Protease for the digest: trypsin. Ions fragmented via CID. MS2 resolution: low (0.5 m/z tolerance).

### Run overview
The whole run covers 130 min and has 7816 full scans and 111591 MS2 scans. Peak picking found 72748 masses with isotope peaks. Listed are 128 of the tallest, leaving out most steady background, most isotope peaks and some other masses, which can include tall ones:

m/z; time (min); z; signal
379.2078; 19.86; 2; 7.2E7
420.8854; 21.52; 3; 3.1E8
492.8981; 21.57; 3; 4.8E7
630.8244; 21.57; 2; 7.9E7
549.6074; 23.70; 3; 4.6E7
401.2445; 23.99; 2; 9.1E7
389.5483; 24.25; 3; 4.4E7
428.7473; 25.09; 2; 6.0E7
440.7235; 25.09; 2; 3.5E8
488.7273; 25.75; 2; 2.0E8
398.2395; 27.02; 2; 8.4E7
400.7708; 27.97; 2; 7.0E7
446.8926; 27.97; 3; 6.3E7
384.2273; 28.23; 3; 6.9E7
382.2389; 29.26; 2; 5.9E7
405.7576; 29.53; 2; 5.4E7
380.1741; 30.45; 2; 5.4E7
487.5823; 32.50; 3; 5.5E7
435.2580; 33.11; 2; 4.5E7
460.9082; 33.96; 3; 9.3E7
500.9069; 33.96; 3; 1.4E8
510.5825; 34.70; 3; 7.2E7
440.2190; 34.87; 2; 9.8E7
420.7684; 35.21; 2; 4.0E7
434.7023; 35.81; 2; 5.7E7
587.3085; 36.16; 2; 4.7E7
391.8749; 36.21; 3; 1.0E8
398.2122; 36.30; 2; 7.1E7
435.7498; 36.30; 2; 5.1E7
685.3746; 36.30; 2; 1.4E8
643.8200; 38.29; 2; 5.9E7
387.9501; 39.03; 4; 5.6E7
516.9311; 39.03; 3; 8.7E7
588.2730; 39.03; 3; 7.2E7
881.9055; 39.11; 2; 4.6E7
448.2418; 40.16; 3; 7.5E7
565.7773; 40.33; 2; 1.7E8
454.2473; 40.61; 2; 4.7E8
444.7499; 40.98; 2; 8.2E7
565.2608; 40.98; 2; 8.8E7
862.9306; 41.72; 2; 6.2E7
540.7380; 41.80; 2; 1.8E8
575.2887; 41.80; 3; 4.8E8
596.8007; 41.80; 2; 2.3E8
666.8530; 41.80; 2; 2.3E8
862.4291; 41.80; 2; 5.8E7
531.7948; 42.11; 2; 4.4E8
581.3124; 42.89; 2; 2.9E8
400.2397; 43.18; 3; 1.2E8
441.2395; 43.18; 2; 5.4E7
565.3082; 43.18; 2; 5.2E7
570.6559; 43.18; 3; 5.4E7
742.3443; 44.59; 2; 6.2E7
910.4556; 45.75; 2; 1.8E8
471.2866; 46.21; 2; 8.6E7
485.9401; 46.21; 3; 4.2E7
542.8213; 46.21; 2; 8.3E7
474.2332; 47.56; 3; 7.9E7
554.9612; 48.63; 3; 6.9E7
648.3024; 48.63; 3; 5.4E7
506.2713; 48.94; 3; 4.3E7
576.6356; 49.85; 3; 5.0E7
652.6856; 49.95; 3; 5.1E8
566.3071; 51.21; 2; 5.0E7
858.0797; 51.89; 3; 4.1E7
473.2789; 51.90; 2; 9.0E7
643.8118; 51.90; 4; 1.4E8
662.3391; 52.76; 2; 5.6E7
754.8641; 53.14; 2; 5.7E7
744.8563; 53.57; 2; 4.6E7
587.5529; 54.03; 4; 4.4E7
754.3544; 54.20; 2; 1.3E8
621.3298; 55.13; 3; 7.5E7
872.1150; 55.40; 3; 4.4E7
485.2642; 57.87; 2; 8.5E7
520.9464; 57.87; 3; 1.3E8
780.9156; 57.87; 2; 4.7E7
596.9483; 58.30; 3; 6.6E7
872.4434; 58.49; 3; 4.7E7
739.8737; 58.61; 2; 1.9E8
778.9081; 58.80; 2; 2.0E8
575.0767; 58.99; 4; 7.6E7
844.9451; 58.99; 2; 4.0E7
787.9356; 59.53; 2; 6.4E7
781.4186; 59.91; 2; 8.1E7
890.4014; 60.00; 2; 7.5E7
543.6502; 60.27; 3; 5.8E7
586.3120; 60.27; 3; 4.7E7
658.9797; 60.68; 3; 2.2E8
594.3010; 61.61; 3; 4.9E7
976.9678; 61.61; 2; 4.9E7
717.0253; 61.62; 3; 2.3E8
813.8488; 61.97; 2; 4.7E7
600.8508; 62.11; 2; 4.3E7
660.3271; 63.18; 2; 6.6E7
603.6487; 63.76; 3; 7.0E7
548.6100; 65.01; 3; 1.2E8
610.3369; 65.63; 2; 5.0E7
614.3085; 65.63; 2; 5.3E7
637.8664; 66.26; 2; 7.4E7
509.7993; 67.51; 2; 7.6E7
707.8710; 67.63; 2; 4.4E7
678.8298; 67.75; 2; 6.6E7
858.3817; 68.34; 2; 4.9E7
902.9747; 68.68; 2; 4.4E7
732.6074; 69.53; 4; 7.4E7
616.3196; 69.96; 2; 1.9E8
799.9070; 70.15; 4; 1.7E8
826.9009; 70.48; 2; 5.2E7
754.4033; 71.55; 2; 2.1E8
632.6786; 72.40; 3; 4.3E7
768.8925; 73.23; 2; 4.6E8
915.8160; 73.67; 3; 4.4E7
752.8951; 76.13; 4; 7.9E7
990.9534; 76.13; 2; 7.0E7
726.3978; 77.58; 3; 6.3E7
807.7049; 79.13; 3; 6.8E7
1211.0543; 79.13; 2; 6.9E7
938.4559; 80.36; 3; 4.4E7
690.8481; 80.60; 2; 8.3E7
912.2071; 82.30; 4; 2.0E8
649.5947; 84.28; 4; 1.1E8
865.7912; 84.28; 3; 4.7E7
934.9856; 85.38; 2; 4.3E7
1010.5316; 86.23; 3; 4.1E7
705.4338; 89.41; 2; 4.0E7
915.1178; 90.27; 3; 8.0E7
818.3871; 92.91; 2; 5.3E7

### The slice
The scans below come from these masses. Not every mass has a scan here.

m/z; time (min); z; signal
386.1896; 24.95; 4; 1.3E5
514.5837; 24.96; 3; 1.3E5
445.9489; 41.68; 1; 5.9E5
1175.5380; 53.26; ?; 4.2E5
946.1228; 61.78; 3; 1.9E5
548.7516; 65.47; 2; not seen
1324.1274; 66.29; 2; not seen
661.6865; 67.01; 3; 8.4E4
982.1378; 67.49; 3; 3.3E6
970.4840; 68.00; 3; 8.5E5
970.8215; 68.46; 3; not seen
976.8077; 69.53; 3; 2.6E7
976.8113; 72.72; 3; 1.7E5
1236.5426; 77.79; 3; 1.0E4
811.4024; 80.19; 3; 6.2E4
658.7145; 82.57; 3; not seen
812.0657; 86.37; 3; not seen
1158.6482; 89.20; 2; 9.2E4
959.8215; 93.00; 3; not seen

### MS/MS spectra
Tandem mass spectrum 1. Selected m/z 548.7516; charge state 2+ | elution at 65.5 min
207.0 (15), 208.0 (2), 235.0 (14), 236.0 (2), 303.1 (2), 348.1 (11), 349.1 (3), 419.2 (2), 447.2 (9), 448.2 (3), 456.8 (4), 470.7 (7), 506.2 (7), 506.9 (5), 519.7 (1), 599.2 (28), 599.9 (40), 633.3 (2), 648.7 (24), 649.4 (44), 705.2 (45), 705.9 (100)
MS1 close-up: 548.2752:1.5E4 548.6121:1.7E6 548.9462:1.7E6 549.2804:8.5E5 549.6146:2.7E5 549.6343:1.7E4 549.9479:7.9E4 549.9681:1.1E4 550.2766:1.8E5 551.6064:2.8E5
Top candidate: no peptide assigned

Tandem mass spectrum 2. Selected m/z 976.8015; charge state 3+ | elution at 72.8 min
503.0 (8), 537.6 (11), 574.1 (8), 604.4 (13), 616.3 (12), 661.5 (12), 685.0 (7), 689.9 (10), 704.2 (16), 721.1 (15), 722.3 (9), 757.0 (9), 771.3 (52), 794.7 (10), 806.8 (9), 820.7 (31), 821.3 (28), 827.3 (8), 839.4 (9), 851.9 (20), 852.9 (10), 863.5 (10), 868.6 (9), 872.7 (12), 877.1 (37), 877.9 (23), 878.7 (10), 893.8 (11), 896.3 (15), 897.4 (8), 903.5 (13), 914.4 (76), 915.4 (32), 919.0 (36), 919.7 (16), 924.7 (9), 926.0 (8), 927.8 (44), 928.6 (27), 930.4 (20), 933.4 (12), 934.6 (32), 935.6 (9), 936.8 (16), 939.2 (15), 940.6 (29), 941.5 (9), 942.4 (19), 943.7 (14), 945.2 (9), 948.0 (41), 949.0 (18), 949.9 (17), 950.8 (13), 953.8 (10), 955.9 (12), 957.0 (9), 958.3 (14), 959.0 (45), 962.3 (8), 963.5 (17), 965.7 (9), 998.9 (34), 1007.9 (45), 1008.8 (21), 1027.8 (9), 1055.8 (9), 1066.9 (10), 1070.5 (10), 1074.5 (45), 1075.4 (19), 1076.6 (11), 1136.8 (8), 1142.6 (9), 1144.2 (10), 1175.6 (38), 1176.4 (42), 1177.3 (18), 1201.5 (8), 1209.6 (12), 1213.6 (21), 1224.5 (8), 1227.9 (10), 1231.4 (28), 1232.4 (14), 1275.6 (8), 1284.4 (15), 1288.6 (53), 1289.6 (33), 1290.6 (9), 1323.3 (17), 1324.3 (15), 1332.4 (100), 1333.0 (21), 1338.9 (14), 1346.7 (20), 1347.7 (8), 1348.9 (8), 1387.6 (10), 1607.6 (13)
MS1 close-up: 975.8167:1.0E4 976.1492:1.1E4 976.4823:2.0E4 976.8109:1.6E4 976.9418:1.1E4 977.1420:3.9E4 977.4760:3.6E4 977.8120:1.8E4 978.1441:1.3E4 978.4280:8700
Top candidate: AGHPFMWN(deam)Q(deam)HLGYVLTC(cam)PSNLGTGLR (moderate, 70%); something else (very low, 30%)
Marked peaks:
503.0 → y5+
616.3 → y6+
661.5 → b11++
689.9 → b12++
771.3 → b13++
820.7 → b14++
827.3 → b7+
877.1 → b15++
914.4 → y9+
915.4 → y9+ isotope
919.0 → b25+++ or b16-H2O++
927.8 → b16++
942.4 → b8+
998.9 → b17-H2O++
1007.9 → b17++
1074.5 → y10+
1075.4 → y10+ isotope
1175.6 → y11+
1213.6 → b21++
1288.6 → y12+
1289.6 → y12+ isotope
1332.4 → y23++
1387.6 → y13+
1607.6 → y15+

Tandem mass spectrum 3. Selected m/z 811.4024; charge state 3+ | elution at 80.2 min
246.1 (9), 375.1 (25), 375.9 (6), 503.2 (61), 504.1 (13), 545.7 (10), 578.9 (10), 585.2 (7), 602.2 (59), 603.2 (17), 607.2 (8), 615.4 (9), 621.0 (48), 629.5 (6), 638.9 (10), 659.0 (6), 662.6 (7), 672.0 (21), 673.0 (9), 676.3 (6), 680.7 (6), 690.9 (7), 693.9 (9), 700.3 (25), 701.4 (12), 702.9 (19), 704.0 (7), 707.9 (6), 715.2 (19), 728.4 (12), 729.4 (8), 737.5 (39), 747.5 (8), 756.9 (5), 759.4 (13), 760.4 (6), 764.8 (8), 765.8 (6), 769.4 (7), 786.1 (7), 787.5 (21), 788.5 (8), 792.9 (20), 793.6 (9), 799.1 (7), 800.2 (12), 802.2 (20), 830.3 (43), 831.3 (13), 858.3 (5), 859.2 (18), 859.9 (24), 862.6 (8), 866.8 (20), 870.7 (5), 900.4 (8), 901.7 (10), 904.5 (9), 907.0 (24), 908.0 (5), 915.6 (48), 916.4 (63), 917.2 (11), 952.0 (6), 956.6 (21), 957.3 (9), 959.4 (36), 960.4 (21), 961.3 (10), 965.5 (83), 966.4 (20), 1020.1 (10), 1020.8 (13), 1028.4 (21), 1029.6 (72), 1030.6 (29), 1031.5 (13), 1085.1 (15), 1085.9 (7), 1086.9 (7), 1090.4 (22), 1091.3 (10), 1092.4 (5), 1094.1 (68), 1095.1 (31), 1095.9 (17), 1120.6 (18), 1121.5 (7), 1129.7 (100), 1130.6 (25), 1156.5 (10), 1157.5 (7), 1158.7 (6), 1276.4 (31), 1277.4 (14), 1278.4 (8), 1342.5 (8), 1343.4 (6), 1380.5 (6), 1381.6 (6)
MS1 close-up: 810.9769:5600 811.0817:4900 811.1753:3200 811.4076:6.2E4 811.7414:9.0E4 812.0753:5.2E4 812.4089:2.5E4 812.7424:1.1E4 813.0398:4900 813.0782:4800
Top candidate: KLETDISQIQGEMEDIVQEAR (very high, 99%)
Marked peaks:
246.1 → y2+
375.1 → y3+
375.9 → y3+ isotope
503.2 → y4+
504.1 → y4+ isotope
545.7 → y9++
578.9 → b10++
585.2 → y5-NH3+
602.2 → y5+
603.2 → y5+ isotope
607.2 → b11++
638.9 → y11++
672.0 → b12++
693.9 → y12-H2O++
700.3 → b6+
701.4 → b6+ isotope
702.9 → y12++
715.2 → y6+
728.4 → b13-H2O++
737.5 → b13++
759.4 → y13++
769.4 → b7-H2O+
792.9 → b14-H2O++
830.3 → y7+
831.3 → y7+ isotope
859.2 → b15++
866.8 → y15++
907.0 → b16-H2O++
916.4 → b16++
956.6 → b17-H2O++
959.4 → y8+
960.4 → y8+ isotope
965.5 → b17++
1028.4 → b9+
1029.6 → b18++
1085.1 → b19-H2O++
1086.9 → y19-H2O++
1090.4 → y9+
1091.3 → y9+ isotope
1094.1 → b19++
1120.6 → b20-H2O++
1129.7 → b20++
1156.5 → b10+
1157.5 → b10+ isotope
1276.4 → y11+
1277.4 → y11+ isotope
1342.5 → b12+
1343.4 → b12+ isotope

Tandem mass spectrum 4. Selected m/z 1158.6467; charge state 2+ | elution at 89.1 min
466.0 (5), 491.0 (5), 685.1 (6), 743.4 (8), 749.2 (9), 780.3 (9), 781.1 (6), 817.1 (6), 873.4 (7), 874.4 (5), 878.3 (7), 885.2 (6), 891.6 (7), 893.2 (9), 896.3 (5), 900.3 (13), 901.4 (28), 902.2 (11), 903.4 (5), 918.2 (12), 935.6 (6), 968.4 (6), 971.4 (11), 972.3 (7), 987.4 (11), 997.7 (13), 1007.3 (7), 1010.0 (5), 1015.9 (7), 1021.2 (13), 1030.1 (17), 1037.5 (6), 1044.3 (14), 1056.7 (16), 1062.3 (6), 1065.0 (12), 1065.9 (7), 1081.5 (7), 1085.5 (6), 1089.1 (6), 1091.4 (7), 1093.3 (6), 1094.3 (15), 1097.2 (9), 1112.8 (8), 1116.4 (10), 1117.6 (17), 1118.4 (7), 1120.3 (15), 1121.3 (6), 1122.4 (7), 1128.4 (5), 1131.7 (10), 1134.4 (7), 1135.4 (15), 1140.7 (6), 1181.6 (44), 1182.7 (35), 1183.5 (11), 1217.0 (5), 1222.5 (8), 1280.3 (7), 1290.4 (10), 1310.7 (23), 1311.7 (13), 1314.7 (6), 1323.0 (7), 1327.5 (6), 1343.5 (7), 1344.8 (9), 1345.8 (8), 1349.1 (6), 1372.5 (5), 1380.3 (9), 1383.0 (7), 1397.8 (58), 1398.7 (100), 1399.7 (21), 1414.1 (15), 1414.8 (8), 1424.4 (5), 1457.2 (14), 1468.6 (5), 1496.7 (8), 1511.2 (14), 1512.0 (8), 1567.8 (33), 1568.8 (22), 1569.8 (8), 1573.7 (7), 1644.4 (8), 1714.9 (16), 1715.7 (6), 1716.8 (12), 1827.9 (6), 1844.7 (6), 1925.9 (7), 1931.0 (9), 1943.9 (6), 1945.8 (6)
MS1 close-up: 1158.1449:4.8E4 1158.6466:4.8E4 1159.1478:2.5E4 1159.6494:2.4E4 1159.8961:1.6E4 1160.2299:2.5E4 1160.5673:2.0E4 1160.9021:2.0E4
Top candidate: VSAQN(deam)TFGISEPLEVASIVIIK (moderate, 70%); VSAQ(deam)NTFGISEPLEVASIVIIK (very low, 10%); VSAQNTFGISEPLEVASIVIIK with an M+1 precursor (very low, 5%); something else (very low, 15%)
Marked peaks (first sequence):
743.4 → y7+
749.2 → b7+
901.4 → b9-H2O+
902.2 → b9-H2O+ isotope
971.4 → y9+
972.3 → y9+ isotope
1021.2 → y19-H2O++
1030.1 → y19++
1056.7 → y20-H2O++
1135.4 → b11+
1181.6 → y11+
1182.7 → y11+ isotope
1310.7 → y12+
1311.7 → y12+ isotope
1327.5 → b13-H2O+
1397.8 → y13+
1567.8 → y15+
1568.8 → y15+ isotope
1573.7 → b15+
1714.9 → y16+
1827.9 → b18-NH3+
1925.9 → b19-H2O+
1931.0 → y18+
1943.9 → b19+

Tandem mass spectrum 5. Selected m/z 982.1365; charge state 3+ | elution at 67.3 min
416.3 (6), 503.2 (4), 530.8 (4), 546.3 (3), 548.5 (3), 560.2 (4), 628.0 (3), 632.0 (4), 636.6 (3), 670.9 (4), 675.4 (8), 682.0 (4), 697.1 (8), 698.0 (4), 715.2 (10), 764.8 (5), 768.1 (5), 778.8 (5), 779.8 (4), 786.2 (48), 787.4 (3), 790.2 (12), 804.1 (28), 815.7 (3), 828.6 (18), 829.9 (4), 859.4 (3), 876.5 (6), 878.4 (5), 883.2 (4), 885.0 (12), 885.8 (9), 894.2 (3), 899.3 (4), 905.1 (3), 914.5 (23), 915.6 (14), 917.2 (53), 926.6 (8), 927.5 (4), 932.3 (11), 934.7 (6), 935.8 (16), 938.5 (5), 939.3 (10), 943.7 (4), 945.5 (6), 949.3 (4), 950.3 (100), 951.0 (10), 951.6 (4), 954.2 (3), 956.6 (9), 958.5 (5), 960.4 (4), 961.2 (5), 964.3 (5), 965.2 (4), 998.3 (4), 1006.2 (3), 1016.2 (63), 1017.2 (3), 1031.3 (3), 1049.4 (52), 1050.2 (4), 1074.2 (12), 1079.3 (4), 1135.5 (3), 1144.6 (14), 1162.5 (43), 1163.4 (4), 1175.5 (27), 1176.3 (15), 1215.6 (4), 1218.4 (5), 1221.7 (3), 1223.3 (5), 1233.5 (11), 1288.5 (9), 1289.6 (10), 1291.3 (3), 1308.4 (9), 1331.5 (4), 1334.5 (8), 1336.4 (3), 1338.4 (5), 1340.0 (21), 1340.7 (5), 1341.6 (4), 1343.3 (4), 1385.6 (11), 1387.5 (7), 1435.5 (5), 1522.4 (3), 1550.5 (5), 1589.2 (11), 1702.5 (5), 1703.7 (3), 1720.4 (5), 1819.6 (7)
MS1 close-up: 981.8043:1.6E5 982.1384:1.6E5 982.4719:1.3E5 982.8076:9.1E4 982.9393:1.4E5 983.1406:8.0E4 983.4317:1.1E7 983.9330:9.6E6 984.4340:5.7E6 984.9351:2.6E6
Top candidate: AGHPFM(ox)WN(deam)QHLGYVLTC(cam)PSNLGTGLR with an M+1 precursor (very low, 35%); AGHPFM(ox)WN(deam)Q(deam)HLGYVLTC(cam)PSNLGTGLR (very low, 35%); something else (very low, 30%)
Either deamidation, or the instrument picked a heavier isotope.
Marked peaks (first sequence):
503.2 → y5+
778.8 → b13++
804.1 → y15++
828.6 → b14++
885.0 → b15++
914.5 → y9+
915.6 → y9+ isotope
935.8 → b16++
939.3 → y24+++
1074.2 → y10+
1144.6 → y20++
1175.5 → y11+
1223.3 → b10+
1288.5 → y12+
1340.0 → y23++
1385.6 → b25++

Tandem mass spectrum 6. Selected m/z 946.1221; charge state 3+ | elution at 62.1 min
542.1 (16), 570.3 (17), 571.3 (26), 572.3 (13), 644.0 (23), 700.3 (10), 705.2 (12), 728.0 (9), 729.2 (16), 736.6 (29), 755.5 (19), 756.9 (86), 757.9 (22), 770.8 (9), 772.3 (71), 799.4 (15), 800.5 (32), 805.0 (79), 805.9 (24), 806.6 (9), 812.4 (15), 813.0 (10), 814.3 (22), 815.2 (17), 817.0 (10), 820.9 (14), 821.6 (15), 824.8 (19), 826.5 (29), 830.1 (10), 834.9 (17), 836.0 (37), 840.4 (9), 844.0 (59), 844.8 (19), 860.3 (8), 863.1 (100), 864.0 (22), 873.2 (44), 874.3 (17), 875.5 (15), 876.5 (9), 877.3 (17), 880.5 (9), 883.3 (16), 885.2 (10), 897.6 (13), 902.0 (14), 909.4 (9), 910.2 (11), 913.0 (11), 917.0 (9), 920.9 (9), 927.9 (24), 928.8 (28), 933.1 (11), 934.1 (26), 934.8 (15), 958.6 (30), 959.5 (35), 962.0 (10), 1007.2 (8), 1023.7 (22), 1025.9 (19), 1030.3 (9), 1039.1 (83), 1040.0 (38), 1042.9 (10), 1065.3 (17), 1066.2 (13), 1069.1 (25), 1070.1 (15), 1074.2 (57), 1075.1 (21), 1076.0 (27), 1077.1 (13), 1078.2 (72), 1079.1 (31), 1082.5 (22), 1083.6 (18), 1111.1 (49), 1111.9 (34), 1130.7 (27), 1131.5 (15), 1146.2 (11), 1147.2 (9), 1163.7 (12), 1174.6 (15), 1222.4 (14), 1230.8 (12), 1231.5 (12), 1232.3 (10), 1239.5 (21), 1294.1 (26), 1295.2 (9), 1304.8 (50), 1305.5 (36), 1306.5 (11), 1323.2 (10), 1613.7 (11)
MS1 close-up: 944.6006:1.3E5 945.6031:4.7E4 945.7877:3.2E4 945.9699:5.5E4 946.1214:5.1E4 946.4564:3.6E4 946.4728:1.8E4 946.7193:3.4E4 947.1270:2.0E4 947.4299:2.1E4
Top candidate: QVFNSLTEYIQGPC(cam)TGNQQSLAHSR with an M+1 precursor (high, 90%)
Marked peaks:
756.9 → y14++
820.9 → y15++
877.3 → y16++
1023.7 → y18++
1074.2 → y19++
1082.5 → b9+
1130.7 → y20++
1304.8 → y23++

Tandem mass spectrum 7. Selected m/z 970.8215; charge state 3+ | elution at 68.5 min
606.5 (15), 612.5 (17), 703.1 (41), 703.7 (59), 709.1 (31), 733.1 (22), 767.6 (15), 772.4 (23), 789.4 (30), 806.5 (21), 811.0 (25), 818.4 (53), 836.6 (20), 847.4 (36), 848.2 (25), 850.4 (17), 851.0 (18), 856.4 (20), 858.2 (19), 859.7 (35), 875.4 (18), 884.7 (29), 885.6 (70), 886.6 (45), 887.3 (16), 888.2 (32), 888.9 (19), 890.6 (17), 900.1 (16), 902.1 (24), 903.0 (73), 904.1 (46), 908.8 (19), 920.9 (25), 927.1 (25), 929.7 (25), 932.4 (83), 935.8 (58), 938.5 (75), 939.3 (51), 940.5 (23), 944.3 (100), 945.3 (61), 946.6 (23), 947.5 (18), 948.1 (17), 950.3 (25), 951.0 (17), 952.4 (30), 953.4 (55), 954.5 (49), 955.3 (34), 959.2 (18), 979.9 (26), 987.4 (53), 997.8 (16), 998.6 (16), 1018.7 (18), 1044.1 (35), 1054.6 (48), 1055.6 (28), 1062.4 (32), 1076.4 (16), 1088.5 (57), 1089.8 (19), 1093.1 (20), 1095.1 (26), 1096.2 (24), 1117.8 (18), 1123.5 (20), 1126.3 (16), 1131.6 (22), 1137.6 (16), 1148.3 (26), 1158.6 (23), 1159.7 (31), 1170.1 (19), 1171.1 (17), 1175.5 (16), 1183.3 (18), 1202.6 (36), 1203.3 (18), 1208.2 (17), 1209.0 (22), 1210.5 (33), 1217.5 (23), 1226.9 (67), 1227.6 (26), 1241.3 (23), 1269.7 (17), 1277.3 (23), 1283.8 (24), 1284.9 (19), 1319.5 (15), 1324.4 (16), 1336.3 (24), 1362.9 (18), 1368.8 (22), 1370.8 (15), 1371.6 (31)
Top candidate: none found

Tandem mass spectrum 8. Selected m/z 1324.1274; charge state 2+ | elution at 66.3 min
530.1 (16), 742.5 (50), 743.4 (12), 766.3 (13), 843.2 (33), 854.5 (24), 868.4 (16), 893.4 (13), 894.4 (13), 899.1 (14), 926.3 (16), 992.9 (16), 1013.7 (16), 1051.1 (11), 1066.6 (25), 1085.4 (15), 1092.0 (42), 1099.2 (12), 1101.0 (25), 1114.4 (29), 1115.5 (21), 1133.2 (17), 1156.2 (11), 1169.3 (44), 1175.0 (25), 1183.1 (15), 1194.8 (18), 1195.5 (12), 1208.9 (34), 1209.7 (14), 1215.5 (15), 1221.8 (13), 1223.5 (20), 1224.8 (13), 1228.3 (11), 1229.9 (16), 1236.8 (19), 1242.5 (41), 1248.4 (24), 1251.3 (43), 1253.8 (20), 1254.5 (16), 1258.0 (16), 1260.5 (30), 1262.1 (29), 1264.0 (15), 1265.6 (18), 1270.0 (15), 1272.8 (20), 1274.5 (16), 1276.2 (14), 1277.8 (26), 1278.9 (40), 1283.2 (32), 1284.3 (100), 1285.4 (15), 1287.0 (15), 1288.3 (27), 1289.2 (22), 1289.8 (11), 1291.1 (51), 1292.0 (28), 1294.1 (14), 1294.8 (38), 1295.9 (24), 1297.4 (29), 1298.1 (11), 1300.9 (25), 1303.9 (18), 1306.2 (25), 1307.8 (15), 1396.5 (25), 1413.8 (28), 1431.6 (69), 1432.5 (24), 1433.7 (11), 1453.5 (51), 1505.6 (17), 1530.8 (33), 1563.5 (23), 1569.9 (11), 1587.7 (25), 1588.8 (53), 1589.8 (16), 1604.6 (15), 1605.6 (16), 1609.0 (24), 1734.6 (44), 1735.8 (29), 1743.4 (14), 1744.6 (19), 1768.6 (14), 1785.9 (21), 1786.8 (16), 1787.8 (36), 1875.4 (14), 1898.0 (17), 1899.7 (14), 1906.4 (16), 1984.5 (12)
Top candidate: STEECLSYFGVSETTGLTPDQVKR (very high, 99%)
Marked peaks:
530.1 → y4+
742.5 → y6+
743.4 → y6+ isotope
843.2 → y7+
992.9 → y18++
1099.2 → b10-H2O+
1101.0 → y20++
1114.4 → y10+
1115.5 → y10+ isotope
1215.5 → y11+
1229.9 → y22++
1431.6 → y13+
1530.8 → y14+
1587.7 → y15+
1734.6 → y16+
1735.8 → y16+ isotope
1898.0 → y17+

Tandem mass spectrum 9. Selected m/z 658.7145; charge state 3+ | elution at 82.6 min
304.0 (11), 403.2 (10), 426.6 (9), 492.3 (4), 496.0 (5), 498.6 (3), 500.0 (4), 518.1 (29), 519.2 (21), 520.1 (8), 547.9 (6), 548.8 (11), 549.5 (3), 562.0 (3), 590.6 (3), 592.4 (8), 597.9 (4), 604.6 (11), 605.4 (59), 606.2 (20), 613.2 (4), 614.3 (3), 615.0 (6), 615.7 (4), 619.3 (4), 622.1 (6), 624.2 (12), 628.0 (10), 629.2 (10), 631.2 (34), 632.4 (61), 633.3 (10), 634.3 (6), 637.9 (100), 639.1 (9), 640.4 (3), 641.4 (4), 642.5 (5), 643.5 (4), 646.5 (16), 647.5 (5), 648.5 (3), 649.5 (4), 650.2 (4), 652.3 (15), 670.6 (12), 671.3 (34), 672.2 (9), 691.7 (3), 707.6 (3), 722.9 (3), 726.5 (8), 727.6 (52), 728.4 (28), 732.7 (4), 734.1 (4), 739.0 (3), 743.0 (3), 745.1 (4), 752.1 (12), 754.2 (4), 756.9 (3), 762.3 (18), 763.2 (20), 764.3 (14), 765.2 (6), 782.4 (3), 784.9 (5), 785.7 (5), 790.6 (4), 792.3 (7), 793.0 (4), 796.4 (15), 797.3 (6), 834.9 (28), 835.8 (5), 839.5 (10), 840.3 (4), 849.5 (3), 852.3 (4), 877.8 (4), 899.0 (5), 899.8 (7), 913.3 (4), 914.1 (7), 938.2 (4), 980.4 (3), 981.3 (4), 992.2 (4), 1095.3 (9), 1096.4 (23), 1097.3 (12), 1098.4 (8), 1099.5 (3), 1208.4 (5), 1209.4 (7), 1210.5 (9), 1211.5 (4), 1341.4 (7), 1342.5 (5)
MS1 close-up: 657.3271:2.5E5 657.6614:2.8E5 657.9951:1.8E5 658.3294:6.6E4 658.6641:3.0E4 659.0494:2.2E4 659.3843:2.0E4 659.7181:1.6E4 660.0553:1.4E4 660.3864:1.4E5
Top candidate: no reliable match

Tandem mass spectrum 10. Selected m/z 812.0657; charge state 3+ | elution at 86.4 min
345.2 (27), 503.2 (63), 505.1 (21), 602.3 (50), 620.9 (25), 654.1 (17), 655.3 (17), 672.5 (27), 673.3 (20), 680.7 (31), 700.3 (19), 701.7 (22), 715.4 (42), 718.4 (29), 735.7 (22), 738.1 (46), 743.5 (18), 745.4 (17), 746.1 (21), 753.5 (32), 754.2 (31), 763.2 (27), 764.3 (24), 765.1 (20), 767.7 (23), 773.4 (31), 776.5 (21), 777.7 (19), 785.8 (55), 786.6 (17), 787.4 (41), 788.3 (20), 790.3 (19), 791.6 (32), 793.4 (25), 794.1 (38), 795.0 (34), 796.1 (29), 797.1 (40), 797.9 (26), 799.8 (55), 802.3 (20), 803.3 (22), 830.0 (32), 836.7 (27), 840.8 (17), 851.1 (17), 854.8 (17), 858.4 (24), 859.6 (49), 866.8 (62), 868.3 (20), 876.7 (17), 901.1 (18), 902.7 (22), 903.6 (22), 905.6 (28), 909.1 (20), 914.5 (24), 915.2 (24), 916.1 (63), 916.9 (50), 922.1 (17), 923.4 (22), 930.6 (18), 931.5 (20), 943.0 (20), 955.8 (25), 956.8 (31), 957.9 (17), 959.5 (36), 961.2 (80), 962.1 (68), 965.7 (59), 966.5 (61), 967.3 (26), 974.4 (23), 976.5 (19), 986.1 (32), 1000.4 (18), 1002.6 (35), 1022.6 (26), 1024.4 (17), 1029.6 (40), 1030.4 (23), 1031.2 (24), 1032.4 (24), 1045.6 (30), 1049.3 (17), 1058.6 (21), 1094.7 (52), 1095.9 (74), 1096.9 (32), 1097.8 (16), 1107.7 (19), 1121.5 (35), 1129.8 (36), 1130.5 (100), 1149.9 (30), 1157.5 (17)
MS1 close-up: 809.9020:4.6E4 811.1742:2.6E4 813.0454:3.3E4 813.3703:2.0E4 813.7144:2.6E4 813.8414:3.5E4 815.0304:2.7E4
Top candidate: KLETDISQIQ(deam)GEMEDIVQEAR with an M+1 precursor (low, 45%); KLETDISQ(deam)IQGEMEDIVQEAR with an M+1 precursor (low, 40%)
Marked peaks (first sequence):
503.2 → y4+
602.3 → y5+
672.5 → b12++
700.3 → b6+
715.4 → y6+
738.1 → b13++
787.4 → b7+
788.3 → b7+ isotope
802.3 → b14++
959.5 → y8+
1094.7 → b19++
1130.5 → b20++
1157.5 → b10+

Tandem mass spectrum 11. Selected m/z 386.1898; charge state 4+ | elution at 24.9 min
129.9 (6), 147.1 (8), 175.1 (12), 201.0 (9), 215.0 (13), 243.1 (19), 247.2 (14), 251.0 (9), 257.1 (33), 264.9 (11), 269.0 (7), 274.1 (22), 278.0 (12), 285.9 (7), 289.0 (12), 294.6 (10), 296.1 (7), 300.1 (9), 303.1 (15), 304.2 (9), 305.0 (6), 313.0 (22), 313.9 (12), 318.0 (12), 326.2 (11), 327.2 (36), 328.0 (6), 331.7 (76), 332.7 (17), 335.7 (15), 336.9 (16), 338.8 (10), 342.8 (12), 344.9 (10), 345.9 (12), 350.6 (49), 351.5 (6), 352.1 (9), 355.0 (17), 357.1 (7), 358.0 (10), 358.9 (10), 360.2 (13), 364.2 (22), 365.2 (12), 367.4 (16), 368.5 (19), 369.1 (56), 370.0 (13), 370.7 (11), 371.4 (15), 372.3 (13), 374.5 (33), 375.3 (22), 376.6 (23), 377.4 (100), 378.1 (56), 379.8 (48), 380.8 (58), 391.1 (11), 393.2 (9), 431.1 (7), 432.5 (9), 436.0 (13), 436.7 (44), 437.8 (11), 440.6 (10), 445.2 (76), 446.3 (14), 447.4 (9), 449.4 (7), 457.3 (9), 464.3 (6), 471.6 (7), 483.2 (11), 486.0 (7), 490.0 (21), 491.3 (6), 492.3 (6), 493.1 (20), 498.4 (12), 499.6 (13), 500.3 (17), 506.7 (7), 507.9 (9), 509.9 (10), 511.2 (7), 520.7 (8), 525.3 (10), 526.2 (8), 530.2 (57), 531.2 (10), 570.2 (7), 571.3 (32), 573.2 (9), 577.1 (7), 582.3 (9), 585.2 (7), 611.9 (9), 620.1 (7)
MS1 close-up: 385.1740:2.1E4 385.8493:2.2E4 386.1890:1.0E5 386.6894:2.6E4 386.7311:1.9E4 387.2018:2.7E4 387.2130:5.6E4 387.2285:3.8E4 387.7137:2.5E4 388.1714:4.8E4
Top candidate: IHLEC(cam)QVDEDRK (very high, 99%)
Marked peaks:
147.1 → y1+
303.1 → y2+
327.2 → b5++
331.7 → y5++
350.6 → y8+++
364.2 → b3+
445.2 → y7++
498.4 → b8++
525.3 → y8++

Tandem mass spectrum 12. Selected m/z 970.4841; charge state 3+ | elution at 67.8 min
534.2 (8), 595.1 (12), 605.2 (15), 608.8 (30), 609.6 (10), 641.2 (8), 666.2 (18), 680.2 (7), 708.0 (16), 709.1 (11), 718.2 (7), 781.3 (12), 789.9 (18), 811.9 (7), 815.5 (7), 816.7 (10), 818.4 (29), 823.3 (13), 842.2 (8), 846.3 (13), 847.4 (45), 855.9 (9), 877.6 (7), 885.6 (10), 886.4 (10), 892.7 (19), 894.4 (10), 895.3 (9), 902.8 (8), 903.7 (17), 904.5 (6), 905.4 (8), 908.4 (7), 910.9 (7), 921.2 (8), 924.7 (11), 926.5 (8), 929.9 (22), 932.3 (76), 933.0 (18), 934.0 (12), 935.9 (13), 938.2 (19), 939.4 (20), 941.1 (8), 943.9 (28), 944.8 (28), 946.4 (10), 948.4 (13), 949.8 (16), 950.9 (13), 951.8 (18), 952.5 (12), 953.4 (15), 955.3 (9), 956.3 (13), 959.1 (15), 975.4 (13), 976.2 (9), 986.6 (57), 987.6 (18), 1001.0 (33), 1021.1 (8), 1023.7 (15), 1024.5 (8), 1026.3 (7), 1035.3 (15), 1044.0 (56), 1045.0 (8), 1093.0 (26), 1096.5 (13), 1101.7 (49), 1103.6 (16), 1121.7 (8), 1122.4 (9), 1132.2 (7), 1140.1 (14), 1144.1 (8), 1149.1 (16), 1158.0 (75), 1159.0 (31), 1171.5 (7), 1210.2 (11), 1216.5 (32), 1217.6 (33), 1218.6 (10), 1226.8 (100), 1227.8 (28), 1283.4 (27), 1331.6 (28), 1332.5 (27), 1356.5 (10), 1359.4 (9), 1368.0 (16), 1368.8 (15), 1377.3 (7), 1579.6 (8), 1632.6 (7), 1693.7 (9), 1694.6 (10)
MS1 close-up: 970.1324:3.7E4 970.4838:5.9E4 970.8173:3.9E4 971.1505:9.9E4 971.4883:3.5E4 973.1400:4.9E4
Top candidate: DTQLHLDDALRGQDDLKEQLAMVER (low, 50%); DTQLHLDDAIRGQDDLKEQLAMVER (low, 50%)
Leucine and isoleucine cannot be told apart here.
Marked peaks (first sequence):
534.2 → y4+
595.1 → b5+
605.2 → y5+
608.8 → y10++
680.2 → a6+
718.2 → y6+
789.9 → b14++
816.7 → y14++
823.3 → b7+
846.3 → y7+
847.4 → b15++
855.9 → y22+++
894.4 → y15++
903.7 → b16++
921.2 → b8-NH3+
932.3 → y24+++
938.2 → b8+
975.4 → y8+
986.6 → y17++
1044.0 → y18++
1096.5 → b19++
1101.7 → y19++
1103.6 → y9+
1122.4 → b10+
1144.1 → b20-H2O++
1158.0 → y20++
1216.5 → y10+
1217.6 → y21-H2O++
1226.8 → y21++
1283.4 → y22++
1331.6 → y11+
1332.5 → y11+ isotope
1368.0 → b24++
1693.7 → b15+
1694.6 → b15+ isotope

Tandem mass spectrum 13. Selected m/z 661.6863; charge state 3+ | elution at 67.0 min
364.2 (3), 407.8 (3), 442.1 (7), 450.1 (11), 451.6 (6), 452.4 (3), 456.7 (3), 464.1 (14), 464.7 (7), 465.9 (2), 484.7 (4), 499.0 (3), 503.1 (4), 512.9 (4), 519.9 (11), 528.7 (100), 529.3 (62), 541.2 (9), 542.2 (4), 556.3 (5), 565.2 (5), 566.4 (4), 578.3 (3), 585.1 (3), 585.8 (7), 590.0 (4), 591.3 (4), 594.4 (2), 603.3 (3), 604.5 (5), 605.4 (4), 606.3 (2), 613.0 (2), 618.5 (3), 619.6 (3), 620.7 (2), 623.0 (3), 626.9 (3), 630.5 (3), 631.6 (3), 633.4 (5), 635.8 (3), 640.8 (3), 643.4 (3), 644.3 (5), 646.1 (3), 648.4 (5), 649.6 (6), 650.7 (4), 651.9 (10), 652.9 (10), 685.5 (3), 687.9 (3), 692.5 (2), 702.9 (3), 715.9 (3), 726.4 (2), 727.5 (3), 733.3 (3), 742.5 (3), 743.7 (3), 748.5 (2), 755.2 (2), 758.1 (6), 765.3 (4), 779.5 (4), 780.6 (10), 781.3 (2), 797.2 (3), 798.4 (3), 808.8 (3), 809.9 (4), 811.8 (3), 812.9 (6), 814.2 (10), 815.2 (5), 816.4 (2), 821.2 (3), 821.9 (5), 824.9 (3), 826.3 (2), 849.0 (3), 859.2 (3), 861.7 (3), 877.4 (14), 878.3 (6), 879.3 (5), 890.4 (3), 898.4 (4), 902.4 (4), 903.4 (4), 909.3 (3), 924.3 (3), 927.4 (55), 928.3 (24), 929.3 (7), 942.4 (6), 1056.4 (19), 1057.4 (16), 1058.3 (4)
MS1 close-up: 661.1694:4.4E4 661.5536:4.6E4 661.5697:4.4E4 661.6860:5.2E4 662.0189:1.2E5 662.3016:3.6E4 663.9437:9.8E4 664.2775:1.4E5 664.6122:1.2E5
Top candidate: LDHTLYALPGPTIEDLSK (very high, 99%)
Marked peaks:
464.1 → b8++
519.9 → y10-H2O++
528.7 → y10++
541.2 → b10++
814.2 → b7+
815.2 → b7+ isotope
902.4 → y8+
927.4 → b8+
928.3 → b8+ isotope
1056.4 → y10+
1057.4 → y10+ isotope

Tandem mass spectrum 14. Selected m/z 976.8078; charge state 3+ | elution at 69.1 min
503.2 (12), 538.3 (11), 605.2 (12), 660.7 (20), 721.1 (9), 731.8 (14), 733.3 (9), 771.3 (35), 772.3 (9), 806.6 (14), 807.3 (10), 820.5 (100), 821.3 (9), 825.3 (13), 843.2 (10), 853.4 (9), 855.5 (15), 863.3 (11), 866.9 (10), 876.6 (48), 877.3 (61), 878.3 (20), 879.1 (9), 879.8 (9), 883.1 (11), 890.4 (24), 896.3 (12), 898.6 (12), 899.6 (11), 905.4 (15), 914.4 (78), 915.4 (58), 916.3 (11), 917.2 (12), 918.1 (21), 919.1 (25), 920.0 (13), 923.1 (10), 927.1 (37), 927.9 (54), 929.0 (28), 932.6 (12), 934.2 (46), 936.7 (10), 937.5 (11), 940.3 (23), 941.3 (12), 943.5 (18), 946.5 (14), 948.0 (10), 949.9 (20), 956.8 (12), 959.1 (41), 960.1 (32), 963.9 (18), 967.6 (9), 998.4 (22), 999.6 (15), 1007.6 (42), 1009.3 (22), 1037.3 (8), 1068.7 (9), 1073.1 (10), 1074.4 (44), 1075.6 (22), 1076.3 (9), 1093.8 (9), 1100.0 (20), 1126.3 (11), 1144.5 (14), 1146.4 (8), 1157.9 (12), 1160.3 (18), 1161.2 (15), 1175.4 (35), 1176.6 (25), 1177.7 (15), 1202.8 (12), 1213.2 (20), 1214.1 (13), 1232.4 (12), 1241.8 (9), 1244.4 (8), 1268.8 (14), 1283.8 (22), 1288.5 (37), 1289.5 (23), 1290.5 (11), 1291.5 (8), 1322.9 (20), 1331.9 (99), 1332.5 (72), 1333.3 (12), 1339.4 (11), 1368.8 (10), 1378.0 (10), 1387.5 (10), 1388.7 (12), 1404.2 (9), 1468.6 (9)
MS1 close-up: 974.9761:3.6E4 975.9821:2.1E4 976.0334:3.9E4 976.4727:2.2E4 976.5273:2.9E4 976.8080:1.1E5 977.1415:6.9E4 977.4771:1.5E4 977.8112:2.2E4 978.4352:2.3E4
Top candidate: AGHPFMWNEHLGYVLTC(cam)PSNLGTGLR with an M+1 precursor (very low, 30%); AGHPFMWN(deam)QHLGYVLTC(cam)PSNLGTGLR with an M+1 precursor (very low, 30%); AGHPFMWNQ(deam)HLGYVLTC(cam)PSN(deam)LGTGLR (very low, 10%); AGHPFMWN(deam)QHLGYVLTC(cam)PSN(deam)LGTGLR (very low, 5%); something else (very low, 25%)
Marked peaks (first sequence):
503.2 → y5+
660.7 → b11++
771.3 → b13++ or b20+++
820.5 → b14++
877.3 → b15++
914.4 → y9+
915.4 → y9+ isotope
927.1 → b16++
1007.6 → b17++
1074.4 → y10+
1075.6 → y10+ isotope
1175.4 → y11+
1176.6 → y11+ isotope
1213.2 → b21++
1241.8 → b22++
1288.5 → y12+
1289.5 → y12+ isotope
1331.9 → y23++
1387.5 → y13+

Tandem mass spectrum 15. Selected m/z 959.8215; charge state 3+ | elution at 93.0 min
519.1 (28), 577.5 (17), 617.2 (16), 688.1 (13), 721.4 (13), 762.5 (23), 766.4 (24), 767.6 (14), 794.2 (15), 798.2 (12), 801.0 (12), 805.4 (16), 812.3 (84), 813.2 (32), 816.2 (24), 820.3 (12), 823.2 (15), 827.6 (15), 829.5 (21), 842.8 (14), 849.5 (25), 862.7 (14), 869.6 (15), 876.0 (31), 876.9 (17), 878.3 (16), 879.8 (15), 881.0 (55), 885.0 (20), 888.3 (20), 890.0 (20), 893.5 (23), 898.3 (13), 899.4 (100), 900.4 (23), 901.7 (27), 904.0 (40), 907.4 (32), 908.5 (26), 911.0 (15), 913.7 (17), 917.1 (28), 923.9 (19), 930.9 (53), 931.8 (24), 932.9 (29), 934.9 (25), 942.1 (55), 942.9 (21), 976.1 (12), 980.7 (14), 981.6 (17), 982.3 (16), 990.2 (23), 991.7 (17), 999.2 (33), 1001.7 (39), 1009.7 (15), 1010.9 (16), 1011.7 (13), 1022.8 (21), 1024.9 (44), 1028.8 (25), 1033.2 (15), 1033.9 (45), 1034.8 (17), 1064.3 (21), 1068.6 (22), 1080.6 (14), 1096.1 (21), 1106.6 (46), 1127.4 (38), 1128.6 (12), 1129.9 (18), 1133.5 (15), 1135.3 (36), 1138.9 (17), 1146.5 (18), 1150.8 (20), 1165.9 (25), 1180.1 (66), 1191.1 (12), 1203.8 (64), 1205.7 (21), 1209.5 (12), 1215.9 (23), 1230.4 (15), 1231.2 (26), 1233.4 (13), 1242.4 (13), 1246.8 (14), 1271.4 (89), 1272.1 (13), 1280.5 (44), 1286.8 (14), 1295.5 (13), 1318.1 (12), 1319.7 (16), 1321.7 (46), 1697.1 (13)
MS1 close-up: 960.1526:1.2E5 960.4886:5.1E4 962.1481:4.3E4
Top candidate: EPLFETVTSLDSFGNLEVSPPVTVN(deam)GK (moderate, 75%); something else (very low, 25%)
Marked peaks:
519.1 → y5+
762.5 → b14++
798.2 → b7-H2O+
812.3 → y8+
813.2 → y8+ isotope
816.2 → b7+
876.0 → b16++
881.0 → y17++
899.4 → y9+
900.4 → y9+ isotope
1033.9 → b19++
1127.4 → y11+
1180.1 → b22++
1230.4 → b23++
1280.5 → b24++
1319.7 → b12+

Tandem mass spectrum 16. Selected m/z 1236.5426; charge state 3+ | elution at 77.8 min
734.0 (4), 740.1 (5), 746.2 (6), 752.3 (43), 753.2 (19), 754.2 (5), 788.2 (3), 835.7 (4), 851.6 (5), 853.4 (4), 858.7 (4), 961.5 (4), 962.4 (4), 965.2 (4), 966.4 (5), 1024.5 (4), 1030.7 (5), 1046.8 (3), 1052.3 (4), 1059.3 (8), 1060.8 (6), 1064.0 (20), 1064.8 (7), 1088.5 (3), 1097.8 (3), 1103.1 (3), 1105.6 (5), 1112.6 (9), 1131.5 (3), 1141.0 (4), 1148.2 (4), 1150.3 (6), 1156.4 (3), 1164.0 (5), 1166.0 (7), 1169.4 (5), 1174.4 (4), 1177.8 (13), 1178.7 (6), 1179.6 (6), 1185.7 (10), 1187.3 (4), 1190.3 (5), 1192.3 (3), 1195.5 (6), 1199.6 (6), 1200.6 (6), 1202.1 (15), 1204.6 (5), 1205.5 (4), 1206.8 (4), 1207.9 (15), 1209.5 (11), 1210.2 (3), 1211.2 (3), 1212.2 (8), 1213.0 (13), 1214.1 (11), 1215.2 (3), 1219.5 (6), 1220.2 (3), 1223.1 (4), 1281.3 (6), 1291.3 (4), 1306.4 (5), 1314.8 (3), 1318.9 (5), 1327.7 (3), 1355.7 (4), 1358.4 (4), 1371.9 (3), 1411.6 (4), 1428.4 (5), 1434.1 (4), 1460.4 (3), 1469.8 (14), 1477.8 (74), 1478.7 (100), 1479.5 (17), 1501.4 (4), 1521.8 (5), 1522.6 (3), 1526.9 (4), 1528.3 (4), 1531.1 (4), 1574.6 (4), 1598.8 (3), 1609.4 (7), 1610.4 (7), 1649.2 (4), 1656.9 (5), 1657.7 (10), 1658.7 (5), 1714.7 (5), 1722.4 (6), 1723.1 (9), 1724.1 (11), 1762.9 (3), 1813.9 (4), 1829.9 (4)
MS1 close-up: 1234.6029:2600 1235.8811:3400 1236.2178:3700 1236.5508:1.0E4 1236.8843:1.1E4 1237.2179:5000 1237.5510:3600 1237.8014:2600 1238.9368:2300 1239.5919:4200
Top candidate: no reliable match

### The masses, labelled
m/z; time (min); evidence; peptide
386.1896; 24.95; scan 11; IHLEC(cam)QVDEDRK
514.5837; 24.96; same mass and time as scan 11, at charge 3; IHLEC(cam)QVDEDRK
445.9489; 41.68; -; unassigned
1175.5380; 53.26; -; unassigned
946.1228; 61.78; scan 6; QVFNSLTEYIQGPC(cam)TGNQQSLAHSR with an M+1 precursor
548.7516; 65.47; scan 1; unassigned
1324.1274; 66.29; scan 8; STEECLSYFGVSETTGLTPDQVKR
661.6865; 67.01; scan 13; LDHTLYALPGPTIEDLSK
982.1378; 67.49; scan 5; AGHPFM(ox)WN(deam)QHLGYVLTC(cam)PSNLGTGLR with an M+1 precursor (only a guess)
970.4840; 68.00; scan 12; DTQLHLDDALRGQDDLKEQLAMVER (I or L uncertain)
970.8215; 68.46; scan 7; unassigned
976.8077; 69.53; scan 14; AGHPFMWNEHLGYVLTC(cam)PSNLGTGLR with an M+1 precursor (only a guess)
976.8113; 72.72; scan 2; AGHPFMWN(deam)Q(deam)HLGYVLTC(cam)PSNLGTGLR (uncertain)
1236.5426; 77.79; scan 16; unassigned
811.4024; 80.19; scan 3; KLETDISQIQGEMEDIVQEAR
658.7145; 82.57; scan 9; unassigned
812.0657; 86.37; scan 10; KLETDISQIQ(deam)GEMEDIVQEAR with an M+1 precursor (uncertain)
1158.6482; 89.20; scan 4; VSAQN(deam)TFGISEPLEVASIVIIK (modification uncertain)
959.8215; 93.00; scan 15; EPLFETVTSLDSFGNLEVSPPVTVN(deam)GK (uncertain)